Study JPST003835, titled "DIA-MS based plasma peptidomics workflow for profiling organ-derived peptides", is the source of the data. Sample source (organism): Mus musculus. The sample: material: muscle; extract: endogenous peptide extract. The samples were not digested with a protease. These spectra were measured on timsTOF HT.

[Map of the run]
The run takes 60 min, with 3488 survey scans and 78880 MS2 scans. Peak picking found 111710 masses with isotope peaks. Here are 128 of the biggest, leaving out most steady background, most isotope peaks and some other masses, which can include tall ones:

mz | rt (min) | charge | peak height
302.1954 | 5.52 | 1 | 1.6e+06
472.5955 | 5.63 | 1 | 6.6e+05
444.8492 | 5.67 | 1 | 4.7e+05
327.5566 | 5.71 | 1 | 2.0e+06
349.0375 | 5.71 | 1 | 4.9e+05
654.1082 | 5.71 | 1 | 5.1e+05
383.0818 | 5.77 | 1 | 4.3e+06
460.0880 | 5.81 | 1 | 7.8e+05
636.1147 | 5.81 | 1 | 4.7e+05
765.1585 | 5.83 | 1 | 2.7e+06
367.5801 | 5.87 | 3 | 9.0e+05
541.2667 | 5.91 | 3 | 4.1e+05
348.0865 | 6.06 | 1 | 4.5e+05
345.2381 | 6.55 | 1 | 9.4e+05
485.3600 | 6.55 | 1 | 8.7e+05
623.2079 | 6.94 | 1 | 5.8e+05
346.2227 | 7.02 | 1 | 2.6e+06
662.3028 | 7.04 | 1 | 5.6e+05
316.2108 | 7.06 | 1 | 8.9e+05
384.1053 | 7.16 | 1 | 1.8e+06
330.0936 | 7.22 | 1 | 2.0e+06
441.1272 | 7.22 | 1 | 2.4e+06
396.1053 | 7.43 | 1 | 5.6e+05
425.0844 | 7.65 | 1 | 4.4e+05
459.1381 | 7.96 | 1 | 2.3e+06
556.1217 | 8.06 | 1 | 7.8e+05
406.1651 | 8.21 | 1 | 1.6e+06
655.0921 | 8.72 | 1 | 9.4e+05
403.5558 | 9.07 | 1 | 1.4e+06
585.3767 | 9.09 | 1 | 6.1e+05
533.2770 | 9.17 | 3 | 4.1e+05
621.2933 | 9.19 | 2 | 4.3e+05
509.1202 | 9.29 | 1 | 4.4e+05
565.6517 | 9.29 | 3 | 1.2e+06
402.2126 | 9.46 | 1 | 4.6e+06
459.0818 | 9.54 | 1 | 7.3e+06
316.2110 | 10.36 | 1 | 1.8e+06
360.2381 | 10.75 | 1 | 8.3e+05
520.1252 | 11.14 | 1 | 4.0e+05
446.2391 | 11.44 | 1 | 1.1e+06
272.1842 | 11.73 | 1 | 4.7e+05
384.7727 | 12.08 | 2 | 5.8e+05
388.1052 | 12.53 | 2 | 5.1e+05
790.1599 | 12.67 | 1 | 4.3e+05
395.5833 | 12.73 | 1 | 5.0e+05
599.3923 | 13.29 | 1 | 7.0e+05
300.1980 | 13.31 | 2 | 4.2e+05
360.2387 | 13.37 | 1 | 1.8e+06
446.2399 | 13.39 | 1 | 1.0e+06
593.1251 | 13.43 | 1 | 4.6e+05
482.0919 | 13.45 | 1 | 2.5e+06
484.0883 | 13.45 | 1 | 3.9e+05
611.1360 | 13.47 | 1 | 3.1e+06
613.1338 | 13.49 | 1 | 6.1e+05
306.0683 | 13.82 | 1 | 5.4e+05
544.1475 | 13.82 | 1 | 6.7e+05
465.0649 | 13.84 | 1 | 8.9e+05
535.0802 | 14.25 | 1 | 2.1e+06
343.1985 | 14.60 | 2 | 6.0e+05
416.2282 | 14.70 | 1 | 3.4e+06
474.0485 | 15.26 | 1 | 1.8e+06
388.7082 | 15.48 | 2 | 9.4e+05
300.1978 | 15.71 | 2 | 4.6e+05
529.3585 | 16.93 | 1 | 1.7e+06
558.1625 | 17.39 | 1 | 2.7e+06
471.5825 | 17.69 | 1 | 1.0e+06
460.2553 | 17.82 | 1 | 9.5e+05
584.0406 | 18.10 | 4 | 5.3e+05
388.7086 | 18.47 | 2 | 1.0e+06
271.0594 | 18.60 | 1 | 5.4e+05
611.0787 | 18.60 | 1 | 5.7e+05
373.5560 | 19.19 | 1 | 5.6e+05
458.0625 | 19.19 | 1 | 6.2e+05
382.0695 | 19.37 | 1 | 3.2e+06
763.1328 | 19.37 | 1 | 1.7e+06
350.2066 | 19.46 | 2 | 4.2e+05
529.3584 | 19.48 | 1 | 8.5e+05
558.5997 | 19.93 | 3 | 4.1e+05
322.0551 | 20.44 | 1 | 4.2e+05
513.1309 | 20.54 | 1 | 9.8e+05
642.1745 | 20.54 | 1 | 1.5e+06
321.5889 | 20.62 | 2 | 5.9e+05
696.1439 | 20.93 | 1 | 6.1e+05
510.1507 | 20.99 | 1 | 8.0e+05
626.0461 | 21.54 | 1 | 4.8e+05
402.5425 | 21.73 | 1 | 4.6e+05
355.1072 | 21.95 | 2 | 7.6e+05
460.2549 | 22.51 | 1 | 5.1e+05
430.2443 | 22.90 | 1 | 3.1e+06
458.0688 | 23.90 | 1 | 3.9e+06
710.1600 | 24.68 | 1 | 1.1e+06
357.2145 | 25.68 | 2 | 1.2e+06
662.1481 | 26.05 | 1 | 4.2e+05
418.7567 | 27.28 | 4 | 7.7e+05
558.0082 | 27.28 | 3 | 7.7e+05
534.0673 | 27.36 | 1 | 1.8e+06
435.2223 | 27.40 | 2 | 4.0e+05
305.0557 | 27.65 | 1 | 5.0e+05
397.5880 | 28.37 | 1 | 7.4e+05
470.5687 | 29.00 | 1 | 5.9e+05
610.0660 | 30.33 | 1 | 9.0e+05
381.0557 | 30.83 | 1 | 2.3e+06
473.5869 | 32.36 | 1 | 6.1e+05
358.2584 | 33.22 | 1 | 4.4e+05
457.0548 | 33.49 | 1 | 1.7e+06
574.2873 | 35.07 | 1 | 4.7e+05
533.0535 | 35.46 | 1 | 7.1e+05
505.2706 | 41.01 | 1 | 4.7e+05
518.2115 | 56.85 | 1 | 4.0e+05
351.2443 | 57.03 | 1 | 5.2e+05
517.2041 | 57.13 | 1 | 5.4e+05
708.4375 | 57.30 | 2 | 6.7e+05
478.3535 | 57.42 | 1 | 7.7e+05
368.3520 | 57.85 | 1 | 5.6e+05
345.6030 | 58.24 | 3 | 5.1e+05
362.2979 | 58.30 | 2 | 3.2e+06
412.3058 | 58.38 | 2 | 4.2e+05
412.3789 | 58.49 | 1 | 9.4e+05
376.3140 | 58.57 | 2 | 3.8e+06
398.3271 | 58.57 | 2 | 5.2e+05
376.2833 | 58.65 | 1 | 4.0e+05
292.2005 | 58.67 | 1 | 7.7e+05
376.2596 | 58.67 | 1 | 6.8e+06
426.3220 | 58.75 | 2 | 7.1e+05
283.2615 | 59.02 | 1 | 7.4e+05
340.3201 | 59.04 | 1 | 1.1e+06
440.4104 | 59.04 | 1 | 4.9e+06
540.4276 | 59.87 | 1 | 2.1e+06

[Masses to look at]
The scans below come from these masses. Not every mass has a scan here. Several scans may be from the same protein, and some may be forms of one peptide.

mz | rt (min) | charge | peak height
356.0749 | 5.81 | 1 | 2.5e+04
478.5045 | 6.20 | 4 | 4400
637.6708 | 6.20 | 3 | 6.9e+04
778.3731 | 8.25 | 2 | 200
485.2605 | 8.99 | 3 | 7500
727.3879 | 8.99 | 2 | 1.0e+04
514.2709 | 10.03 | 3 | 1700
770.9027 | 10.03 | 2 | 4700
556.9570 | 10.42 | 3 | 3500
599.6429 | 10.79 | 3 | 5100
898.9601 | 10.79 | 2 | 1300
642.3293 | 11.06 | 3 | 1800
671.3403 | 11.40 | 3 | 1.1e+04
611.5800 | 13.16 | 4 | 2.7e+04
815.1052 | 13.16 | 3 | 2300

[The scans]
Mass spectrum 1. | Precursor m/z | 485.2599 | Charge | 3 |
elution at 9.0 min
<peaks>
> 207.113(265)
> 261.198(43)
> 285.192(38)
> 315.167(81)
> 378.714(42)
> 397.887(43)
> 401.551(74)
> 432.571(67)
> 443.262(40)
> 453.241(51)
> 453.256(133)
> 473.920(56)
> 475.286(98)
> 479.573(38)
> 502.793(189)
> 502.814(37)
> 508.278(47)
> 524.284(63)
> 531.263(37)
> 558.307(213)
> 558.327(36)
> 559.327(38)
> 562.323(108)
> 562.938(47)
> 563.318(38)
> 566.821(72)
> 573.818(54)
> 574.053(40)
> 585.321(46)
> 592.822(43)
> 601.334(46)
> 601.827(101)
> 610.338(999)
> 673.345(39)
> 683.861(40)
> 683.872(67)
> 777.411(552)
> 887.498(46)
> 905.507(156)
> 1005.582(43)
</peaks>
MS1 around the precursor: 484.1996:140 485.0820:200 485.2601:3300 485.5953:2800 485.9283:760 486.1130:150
Peak identities: 207.11 is a2 | 315.17 is internal SQV | 443.26 is internal SQVK | 453.26 is y8(2+) | 475.29 is y4 | 502.79 is y9(2+) | 531.26 is b5-H2O | 558.31 is y10-NH3(2+) | 562.32 is y5 | 566.82 is y10(2+) | 601.33 is y11-H2O(2+) | 601.83 is y11-NH3(2+) | 610.34 is y11(2+) | 683.87 is y12(2+) | 777.41 is y7 | 887.50 is y8-H2O | 905.51 is y8
Candidates, best first: {"SFSQVKSQSSQLK": "99%"}

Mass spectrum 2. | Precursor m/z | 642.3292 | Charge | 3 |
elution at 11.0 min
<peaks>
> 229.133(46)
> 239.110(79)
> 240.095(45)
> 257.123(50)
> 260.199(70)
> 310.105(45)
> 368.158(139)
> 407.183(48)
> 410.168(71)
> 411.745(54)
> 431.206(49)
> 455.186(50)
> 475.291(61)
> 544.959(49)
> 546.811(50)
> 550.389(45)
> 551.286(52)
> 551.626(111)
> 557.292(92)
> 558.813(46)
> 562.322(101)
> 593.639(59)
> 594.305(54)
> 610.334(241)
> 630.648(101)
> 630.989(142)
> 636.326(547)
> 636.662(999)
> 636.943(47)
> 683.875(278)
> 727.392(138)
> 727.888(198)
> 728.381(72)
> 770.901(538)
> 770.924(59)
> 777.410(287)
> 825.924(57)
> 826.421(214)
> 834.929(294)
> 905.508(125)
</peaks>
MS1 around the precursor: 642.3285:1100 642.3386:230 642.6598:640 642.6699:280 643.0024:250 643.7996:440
Relative to scan 1, the neutral mass is about 471.21 Da heavier. The peaks in common include that scan's y4, y5, y7, y8, y11(2+) and y12(2+).
Peak identities: 229.13 is a2 | 239.11 is b2-H2O | 240.10 is b2-NH3 | 257.12 is b2 | 260.20 is y2 | 368.16 is b3-NH3 | 455.19 is b4-NH3 | 475.29 is y4 | 562.32 is y5 | 610.33 is y11(2+) | 636.33 is prec-H2O(3+) | 636.66 is prec-NH3(3+) | 683.88 is y12(2+) | 727.39 is y13(2+) | 727.89 is y13(2+) M+1 | 770.90 is y14(2+) | 777.41 is y7 | 825.92 is y15-H2O(2+) | 826.42 is y15-NH3(2+) | 834.93 is y15(2+) | 905.51 is y8
Candidates, best first: {"QQQSSFSQVKSQSSQLK": "99%"}

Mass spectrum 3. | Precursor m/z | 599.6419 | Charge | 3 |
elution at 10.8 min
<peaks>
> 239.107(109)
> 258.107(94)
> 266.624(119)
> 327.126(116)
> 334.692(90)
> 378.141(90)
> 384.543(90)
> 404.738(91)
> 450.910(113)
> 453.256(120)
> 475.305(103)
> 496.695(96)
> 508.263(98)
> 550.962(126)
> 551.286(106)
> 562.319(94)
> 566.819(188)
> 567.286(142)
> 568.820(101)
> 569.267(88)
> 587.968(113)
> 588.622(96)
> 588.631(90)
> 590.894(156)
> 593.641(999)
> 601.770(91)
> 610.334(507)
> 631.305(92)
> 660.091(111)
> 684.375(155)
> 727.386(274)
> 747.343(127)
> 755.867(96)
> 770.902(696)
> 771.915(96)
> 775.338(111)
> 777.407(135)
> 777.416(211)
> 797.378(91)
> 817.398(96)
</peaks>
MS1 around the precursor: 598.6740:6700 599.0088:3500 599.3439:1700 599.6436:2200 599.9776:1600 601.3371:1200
Compared with scan 2, this peptide measures about 128.06 Da lighter. Recurring here: that scan's y5, y7, y11(2+), y13(2+) and y14(2+).
Peak identities: 327.13 is b3-NH3 | 453.26 is y8(2+) | 562.32 is y5 | 566.82 is y10(2+) | 593.64 is prec-H2O(3+) | 610.33 is y11(2+) | 727.39 is y13(2+) | 770.90 is y14(2+) | 775.34 is b7-H2O | 777.41 is y7 | 817.40 is b15-NH3(2+)
Candidates, best first: {"QQSSFSQVKSQSSQLK": "90%"}

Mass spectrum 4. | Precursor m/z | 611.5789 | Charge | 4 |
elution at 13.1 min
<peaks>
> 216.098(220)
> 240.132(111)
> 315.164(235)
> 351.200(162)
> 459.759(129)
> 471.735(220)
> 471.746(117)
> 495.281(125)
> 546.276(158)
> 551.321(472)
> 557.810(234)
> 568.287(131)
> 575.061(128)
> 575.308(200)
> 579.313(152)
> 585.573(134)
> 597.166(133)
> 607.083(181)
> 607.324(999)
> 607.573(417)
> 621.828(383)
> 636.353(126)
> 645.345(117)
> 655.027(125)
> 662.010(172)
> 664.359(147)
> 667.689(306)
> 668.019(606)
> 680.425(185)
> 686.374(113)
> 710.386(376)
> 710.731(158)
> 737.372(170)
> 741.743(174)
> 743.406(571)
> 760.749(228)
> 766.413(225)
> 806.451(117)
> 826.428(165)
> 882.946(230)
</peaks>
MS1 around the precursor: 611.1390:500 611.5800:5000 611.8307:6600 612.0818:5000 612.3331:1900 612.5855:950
Peak identities: 216.10 is b2 | 315.16 is b3 | 351.20 is y3 | 459.76 is y8-NH3(2+) | 471.74 is b9-H2O(2+) | 495.28 is y13(3+) | 546.28 is b15(3+) | 551.32 is y5 | 557.81 is y20(4+) | 607.08 is prec-H2O(4+) | 607.32 is prec-NH3(4+) | 607.57 is prec-NH3(4+) M+1 | 621.83 is y11(2+) | 667.69 is y18(3+) | 668.02 is y18(3+) M+1 | 710.39 is y19(3+) | 743.41 is y20(3+) | 806.45 is y14(2+) | 882.95 is b16(2+)
Candidates, best first: {"SQVKSQSSQLKSYGQQKSLKGF": "90%"}

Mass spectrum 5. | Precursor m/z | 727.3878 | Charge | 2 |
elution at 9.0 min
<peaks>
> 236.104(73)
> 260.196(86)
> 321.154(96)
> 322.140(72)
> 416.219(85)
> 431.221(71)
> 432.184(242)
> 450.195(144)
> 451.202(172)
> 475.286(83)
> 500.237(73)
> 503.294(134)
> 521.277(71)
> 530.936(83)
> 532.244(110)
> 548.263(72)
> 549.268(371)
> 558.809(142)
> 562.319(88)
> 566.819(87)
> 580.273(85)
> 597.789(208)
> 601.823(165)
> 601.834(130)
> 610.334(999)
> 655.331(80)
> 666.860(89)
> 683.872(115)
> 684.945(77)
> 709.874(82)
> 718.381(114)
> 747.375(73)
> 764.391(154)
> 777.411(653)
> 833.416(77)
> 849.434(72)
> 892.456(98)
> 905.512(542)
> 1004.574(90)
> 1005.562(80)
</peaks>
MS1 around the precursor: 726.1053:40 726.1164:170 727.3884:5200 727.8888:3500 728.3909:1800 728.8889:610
Same neutral mass as scan 1, in a different charge state and at about the same time. Shared peaks include scan 1's y4, y5, y7, y8, y10(2+), y11(2+) and y12(2+).
Peak identities: 260.20 is y2 | 322.14 is b3 | 432.18 is b4-H2O | 450.20 is b4 | 475.29 is y4 | 532.24 is b5-NH3 | 549.27 is b5 | 562.32 is y5 | 566.82 is y10(2+) | 597.79 is b11(2+) | 601.82 is y11-NH3(2+) | 610.33 is y11(2+) | 683.87 is y12(2+) | 718.38 is prec-H2O(2+) | 747.38 is b7-NH3 | 764.39 is b7 | 777.41 is y7 | 892.46 is b8 | 905.51 is y8 | 1004.57 is y9
Candidates, best first: {"SFSQVKSQSSQLK": "99%"}

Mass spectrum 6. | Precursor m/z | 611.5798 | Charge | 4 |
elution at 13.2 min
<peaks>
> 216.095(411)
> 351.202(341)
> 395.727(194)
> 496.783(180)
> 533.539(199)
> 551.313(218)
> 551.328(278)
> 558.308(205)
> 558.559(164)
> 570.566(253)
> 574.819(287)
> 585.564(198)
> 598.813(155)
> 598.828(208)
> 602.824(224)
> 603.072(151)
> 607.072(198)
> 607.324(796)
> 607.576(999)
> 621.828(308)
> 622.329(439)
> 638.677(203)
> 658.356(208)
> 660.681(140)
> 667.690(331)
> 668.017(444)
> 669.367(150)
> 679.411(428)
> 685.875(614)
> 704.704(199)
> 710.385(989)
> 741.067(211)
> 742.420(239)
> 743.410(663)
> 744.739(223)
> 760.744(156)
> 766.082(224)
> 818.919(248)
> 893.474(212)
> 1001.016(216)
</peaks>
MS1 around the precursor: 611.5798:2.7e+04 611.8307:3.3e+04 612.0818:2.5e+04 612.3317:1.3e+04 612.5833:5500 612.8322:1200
Same precursor as scan 4 and at about the same time. The peaks in common include scan 4's b2, y3, y5, y11(2+), y18(3+), y19(3+) and y20(3+).
Peak identities: 216.10 is b2 | 351.20 is y3 | 395.73 is y7-NH3(2+) | 496.78 is y9(2+) | 551.31 is y5 | 607.07 is prec-H2O(4+) | 607.32 is prec-NH3(4+) | 607.58 is prec-NH3(4+) M+1 | 621.83 is y11(2+) | 622.33 is y11(2+) M+1 | 638.68 is y17(3+) | 658.36 is b6 | 660.68 is b18(3+) | 667.69 is y18(3+) | 679.41 is y6 | 685.88 is y12(2+) | 710.39 is y19(3+) | 741.07 is b20(3+) | 742.42 is y13(2+) | 743.41 is y20(3+) | 818.92 is b15(2+) | 893.47 is y16(2+) | 1001.02 is y18(2+)
Candidates, best first: {"SQVKSQSSQLKSYGQQKSLKGF": "99%"}

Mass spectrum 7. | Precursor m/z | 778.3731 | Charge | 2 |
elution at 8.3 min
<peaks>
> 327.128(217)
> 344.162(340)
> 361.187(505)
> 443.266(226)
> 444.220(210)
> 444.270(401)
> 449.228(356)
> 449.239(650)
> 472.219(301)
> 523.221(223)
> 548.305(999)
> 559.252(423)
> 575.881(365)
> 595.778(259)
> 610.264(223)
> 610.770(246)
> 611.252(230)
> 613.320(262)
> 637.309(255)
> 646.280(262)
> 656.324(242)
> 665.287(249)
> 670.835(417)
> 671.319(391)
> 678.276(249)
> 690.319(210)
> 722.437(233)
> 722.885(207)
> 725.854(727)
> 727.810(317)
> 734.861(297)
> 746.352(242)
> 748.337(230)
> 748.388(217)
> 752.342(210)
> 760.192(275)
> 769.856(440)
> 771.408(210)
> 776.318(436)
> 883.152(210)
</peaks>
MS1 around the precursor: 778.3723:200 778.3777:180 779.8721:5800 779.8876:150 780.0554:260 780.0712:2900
Peak identities: 327.13 is b3-NH3 | 344.16 is b3 | 443.27 is internal SQVK | 444.22 is a4 | 449.24 is y4 | 472.22 is b4 | 548.31 is y5 | 559.25 is b5 | 646.28 is b6 | 670.84 is y12(2+) | 725.85 is b13(2+) | 734.86 is y13(2+) | 769.86 is prec-NH3(2+) | 776.32 is b7-NH3
Candidates, best first: {"SQQQSSFSQVKSQS": "99%"}

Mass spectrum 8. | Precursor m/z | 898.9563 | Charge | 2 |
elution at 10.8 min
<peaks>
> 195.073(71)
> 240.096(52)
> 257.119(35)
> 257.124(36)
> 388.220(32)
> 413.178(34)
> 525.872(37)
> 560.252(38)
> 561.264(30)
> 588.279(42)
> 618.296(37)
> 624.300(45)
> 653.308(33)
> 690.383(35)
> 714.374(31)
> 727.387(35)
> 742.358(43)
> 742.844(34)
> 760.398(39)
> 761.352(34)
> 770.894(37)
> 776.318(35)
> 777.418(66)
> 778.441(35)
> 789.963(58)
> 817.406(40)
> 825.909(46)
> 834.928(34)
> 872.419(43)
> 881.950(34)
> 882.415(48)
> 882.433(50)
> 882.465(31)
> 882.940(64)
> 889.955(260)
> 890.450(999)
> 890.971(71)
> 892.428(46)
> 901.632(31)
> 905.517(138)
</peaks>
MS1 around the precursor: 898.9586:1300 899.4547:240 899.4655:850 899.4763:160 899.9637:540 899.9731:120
Same neutral mass as scan 3, in a different charge state and at about the same time. Recurring here: that scan's y7, y13(2+) and y14(2+).
Peak identities: 240.10 is b2-NH3 | 257.12 is b2 | 413.18 is b4-H2O | 560.25 is b5-H2O | 618.30 is b11(2+) | 653.31 is b12-NH3(2+) | 690.38 is y6 | 727.39 is y13(2+) | 760.40 is y7-NH3 | 770.89 is y14(2+) | 776.32 is b7-NH3 | 777.42 is y7 | 817.41 is b15-NH3(2+) | 825.91 is b15(2+) | 834.93 is y15(2+) | 889.96 is prec-H2O(2+) | 890.45 is prec-NH3(2+) | 892.43 is b8 | 905.52 is y8
Candidates, best first: {"QQSSFSQVKSQSSQLK": "99%"}

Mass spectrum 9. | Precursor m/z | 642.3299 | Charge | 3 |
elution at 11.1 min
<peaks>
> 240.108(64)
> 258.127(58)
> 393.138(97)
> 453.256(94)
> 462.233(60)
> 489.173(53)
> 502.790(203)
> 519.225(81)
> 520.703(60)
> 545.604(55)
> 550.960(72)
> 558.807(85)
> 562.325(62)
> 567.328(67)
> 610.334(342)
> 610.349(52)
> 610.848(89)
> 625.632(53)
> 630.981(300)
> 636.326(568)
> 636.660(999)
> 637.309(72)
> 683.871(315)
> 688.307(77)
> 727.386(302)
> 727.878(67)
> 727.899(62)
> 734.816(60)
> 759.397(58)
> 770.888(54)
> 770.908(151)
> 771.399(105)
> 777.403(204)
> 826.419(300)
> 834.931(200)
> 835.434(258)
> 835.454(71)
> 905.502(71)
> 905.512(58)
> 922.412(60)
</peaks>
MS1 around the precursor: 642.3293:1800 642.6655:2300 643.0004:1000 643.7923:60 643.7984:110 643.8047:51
Same precursor as scan 2 and at about the same time. The peaks in common include scan 2's y5, y7, y8, y11(2+), y12(2+), y13(2+), y14(2+) and y15(2+).
Peak identities: 453.26 is y8(2+) | 462.23 is internal FSQV | 502.79 is y9(2+) | 562.33 is y5 | 610.33 is y11(2+) | 636.33 is prec-H2O(3+) | 636.66 is prec-NH3(3+) | 683.87 is y12(2+) | 688.31 is b6-H2O | 727.39 is y13(2+) | 759.40 is y7-H2O | 770.91 is y14(2+) | 777.40 is y7 | 826.42 is y15-NH3(2+) | 834.93 is y15(2+) | 835.43 is y15(2+) M+1 | 905.50 is y8
Candidates, best first: {"QQQSSFSQVKSQSSQLK": "99%"}

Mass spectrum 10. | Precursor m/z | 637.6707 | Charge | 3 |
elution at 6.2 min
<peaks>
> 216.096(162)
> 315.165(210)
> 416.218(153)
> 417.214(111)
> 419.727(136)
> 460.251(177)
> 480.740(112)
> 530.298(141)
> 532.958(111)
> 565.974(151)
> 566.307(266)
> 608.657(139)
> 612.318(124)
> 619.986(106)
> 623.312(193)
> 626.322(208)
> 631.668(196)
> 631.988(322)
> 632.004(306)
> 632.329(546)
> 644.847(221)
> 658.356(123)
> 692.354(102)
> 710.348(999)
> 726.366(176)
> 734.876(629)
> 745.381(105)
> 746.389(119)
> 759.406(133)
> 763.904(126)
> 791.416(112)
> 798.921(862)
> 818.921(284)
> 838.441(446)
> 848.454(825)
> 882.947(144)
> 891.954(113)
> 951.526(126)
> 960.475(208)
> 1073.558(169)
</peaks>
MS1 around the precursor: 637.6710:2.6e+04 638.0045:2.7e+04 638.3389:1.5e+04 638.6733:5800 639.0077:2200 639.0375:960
Compared with scan 4, this peptide measures about 532.30 Da lighter. The peaks in common include scan 4's b2, b3 and b16(2+). Moved by the same mass, divided by the ion's charge: scan 4's y20(3+) to 565.97 (y15(3+) here).
Peak identities: 216.10 is b2 | 315.17 is b3 | 419.73 is y7(2+) | 460.25 is y4 | 480.74 is b9(2+) | 530.30 is b5 | 565.97 is y15(3+) | 566.31 is y15(3+) M+1 | 608.66 is y16(3+) | 623.31 is y5 | 631.67 is prec-H2O(3+) | 631.99 is prec-NH3(3+) | 632.00 is prec-H2O(3+) M+1 | 644.85 is b12(2+) | 658.36 is b6 | 710.35 is y6 | 734.88 is y13(2+) | 745.38 is b7 | 798.92 is y14(2+) | 818.92 is b15(2+) | 838.44 is y7 | 848.45 is y15(2+) | 882.95 is b16(2+) | 951.53 is y8 | 960.48 is b9 | 1073.56 is b10
Candidates, best first: {"SQVKSQSSQLKSYGQQK": "99%"}

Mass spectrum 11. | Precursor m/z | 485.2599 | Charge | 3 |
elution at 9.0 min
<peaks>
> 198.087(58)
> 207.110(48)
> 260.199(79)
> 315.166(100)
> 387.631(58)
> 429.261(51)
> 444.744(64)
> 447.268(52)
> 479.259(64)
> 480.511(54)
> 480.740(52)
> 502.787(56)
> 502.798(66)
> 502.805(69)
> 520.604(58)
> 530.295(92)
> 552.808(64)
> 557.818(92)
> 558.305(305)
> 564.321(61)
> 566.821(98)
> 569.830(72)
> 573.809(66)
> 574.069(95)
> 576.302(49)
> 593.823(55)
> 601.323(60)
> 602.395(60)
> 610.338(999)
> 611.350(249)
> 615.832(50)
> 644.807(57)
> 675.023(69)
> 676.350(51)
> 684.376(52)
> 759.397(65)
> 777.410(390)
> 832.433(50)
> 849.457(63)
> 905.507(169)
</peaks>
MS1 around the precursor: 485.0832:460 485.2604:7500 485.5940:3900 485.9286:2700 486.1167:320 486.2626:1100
Same precursor as scan 1 and at about the same time. The peaks in common include scan 1's y7, y8, y9(2+), y10(2+) and y11(2+).
Peak identities: 207.11 is a2 | 260.20 is y2 | 315.17 is internal SQV | 444.74 is y8-NH3(2+) | 479.26 is prec-H2O(3+) | 502.79 is y9(2+) | 557.82 is y10-H2O(2+) | 558.31 is y10-NH3(2+) | 566.82 is y10(2+) | 601.32 is y11-H2O(2+) | 610.34 is y11(2+) | 759.40 is y7-H2O | 777.41 is y7 | 905.51 is y8
Candidates, best first: {"SFSQVKSQSSQLK": "99%"}

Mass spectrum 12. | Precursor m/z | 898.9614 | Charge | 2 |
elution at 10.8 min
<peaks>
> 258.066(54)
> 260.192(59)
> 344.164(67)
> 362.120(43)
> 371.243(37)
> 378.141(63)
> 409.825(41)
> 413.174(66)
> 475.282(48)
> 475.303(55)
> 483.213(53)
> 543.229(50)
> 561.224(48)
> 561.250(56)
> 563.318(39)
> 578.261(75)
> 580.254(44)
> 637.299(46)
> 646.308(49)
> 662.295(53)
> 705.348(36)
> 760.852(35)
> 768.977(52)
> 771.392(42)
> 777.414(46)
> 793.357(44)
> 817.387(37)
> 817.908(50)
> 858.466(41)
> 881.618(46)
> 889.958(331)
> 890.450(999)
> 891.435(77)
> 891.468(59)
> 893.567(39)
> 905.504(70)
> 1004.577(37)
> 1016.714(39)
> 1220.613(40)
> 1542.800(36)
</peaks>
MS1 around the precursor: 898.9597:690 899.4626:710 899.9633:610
Relative to scan 2, this peptide measures about 128.06 Da lighter. Recurring here: scan 2's y2, y4, y7 and y8.
Peak identities: 260.19 is y2 | 413.17 is b4-H2O | 475.28 is y4 | 561.22 is b5-NH3 | 578.26 is b5 | 705.35 is b13(2+) | 760.85 is b14-NH3(2+) | 777.41 is y7 | 793.36 is b7 | 817.39 is b15-NH3(2+) | 889.96 is prec-H2O(2+) | 890.45 is prec-NH3(2+) | 905.50 is y8 | 1004.58 is y9
Candidates, best first: {"QQSSFSQVKSQSSQLK": "90%"}

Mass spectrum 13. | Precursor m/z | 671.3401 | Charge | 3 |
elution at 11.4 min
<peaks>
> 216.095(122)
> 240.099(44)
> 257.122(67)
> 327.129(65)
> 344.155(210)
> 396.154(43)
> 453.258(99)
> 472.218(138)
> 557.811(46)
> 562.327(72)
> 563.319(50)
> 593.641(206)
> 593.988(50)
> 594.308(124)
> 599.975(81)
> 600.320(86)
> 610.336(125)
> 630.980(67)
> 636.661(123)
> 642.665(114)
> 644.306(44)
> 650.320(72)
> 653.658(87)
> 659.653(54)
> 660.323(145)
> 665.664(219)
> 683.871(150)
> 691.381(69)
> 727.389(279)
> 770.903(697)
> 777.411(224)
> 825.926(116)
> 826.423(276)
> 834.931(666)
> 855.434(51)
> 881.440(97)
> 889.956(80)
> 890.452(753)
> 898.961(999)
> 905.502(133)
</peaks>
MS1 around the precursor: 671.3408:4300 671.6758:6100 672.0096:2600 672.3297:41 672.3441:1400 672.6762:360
Against scan 9, this peptide measures about 87.03 Da heavier. The peaks in common include scan 9's y7, y8, y8(2+), y11(2+), y12(2+), y13(2+), y14(2+) and y15(2+).
Peak identities: 216.10 is b2 | 257.12 is internal QQ | 327.13 is b3-NH3 | 344.16 is b3 | 453.26 is y8(2+) | 472.22 is b4 | 557.81 is y10-H2O(2+) | 562.33 is y5 | 610.34 is y11(2+) | 665.66 is prec-NH3(3+) | 683.87 is y12(2+) | 727.39 is y13(2+) | 770.90 is y14(2+) | 777.41 is y7 | 825.93 is y15-H2O(2+) | 826.42 is y15-NH3(2+) | 834.93 is y15(2+) | 889.96 is y16-H2O(2+) | 890.45 is y16-NH3(2+) | 898.96 is y16(2+) | 905.50 is y8
Candidates, best first: {"SQQQSSFSQVKSQSSQLK": "99%"}

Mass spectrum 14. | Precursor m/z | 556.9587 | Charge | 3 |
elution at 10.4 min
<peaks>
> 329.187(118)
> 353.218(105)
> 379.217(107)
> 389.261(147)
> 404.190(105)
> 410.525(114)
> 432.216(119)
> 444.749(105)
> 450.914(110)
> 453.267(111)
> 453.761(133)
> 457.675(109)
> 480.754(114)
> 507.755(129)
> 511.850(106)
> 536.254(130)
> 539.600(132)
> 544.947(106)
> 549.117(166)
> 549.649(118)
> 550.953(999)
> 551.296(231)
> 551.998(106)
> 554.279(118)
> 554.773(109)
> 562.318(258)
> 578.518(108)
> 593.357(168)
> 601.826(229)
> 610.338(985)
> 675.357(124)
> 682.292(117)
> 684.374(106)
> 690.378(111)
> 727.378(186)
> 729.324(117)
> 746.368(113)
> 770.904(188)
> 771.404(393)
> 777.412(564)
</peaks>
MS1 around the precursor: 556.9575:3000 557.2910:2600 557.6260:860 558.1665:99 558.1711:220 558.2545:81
Compared with scan 8, this peptide measures about 128.04 Da lighter. Shared peaks include scan 8's y6, y7, y13(2+) and y14(2+). Shifted by that mass, divided by the ion's charge: that scan's b11(2+) to 554.28 (b10(2+) here).
Peak identities: 444.75 is y8-NH3(2+) | 550.95 is prec-H2O(3+) | 554.28 is b10(2+) | 562.32 is y5 | 601.83 is y11-NH3(2+) | 610.34 is y11(2+) | 675.36 is y12-NH3(2+) | 690.38 is y6 | 727.38 is y13(2+) | 770.90 is y14(2+) | 777.41 is y7
Candidates, best first: {"QSSFSQVKSQSSQLK": "90%"}

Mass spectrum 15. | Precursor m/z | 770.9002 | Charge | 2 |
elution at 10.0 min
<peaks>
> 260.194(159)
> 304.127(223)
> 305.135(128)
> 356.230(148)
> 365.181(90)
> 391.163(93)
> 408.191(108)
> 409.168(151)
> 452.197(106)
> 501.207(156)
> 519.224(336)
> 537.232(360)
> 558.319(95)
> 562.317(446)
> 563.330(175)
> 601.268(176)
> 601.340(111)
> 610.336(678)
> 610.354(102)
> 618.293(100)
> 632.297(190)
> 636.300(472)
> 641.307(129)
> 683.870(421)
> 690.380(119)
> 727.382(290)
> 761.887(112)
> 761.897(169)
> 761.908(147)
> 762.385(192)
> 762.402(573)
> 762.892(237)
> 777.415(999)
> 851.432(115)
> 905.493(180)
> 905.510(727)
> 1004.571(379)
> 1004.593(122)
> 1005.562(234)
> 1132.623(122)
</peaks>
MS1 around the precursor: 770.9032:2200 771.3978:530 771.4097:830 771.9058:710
Compared with scan 5, this peptide measures about 87.02 Da heavier. The peaks in common include that scan's y2, y5, y7, y8, y9, y11(2+) and y12(2+). Shifted by that mass, divided by the ion's charge: scan 5's b3 to 409.17 (b4 here), b4 to 537.23 (b5 here), b5 to 636.30 (b6 here), b7 to 851.43 (b8 here), b11(2+) to 641.31 (b12(2+) here).
Peak identities: 260.19 is y2 | 304.13 is b3-H2O | 356.23 is internal QVK | 391.16 is b4-H2O | 409.17 is b4 | 519.22 is b5-H2O | 537.23 is b5 | 562.32 is y5 | 601.34 is y11-H2O(2+) | 610.34 is y11(2+) | 618.29 is b6-H2O | 632.30 is b12-H2O(2+) | 636.30 is b6 | 641.31 is b12(2+) | 683.87 is y12(2+) | 690.38 is y6 | 727.38 is y13(2+) | 761.90 is prec-H2O(2+) | 762.39 is prec-NH3(2+) | 762.89 is prec-NH3(2+) M+1 | 777.42 is y7 | 851.43 is b8 | 905.51 is y8 | 1004.57 is y9 | 1132.62 is y10
Candidates, best first: {"SSFSQVKSQSSQLK": "99%"}

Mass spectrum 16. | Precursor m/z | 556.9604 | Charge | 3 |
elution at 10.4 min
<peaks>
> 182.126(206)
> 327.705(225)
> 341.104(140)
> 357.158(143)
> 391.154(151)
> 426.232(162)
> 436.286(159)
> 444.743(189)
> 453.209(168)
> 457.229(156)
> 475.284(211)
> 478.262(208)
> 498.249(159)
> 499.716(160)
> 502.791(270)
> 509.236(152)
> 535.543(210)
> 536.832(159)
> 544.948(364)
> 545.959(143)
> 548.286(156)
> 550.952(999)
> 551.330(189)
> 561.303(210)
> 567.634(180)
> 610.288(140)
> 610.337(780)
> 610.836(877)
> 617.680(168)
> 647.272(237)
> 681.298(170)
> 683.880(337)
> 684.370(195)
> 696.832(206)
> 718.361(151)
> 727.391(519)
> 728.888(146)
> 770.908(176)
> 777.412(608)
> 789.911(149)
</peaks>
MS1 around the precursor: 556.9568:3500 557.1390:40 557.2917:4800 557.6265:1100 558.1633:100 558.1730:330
The same precursor as scan 14 and at about the same time. The peaks in common include that scan's y7, y11(2+), y13(2+) and y14(2+).
Peak identities: 444.74 is y8-NH3(2+) | 475.28 is y4 | 502.79 is y9(2+) | 550.95 is prec-H2O(3+) | 610.34 is y11(2+) | 610.84 is y11(2+) M+1 | 647.27 is b6-H2O | 683.88 is y12(2+) | 696.83 is b13-NH3(2+) | 727.39 is y13(2+) | 770.91 is y14(2+) | 777.41 is y7
Candidates, best first: {"QSSFSQVKSQSSQLK": "99%"}

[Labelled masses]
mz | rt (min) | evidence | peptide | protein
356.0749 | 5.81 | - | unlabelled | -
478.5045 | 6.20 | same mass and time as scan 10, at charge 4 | SQVKSQSSQLKSYGQQK | Semg1
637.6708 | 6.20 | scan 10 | SQVKSQSSQLKSYGQQK | Semg1
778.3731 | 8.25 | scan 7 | SQQQSSFSQVKSQS | Semg1
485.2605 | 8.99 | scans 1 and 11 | SFSQVKSQSSQLK | Semg1
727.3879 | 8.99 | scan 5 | SFSQVKSQSSQLK | Semg1
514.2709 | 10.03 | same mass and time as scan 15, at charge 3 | SSFSQVKSQSSQLK | Semg1
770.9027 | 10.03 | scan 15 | SSFSQVKSQSSQLK | Semg1
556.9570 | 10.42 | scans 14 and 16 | QSSFSQVKSQSSQLK | Semg1
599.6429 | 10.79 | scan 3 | QQSSFSQVKSQSSQLK | Semg1
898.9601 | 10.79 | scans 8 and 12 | QQSSFSQVKSQSSQLK | Semg1
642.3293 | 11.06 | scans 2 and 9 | QQQSSFSQVKSQSSQLK | Semg1
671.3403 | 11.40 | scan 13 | SQQQSSFSQVKSQSSQLK | Semg1
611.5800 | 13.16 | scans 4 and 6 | SQVKSQSSQLKSYGQQKSLKGF | Semg1
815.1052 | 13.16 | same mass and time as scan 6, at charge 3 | SQVKSQSSQLKSYGQQKSLKGF | Semg1

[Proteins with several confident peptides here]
- Scans 1, 2, 3, 4, 5, 6, 7, 8, 9, 10, 11, 12, 13, 14, 15 and 16: 9 peptides of Svs2 protein (Semg1, Q3B802). These scans cover residues 248-276 of its 409 residues.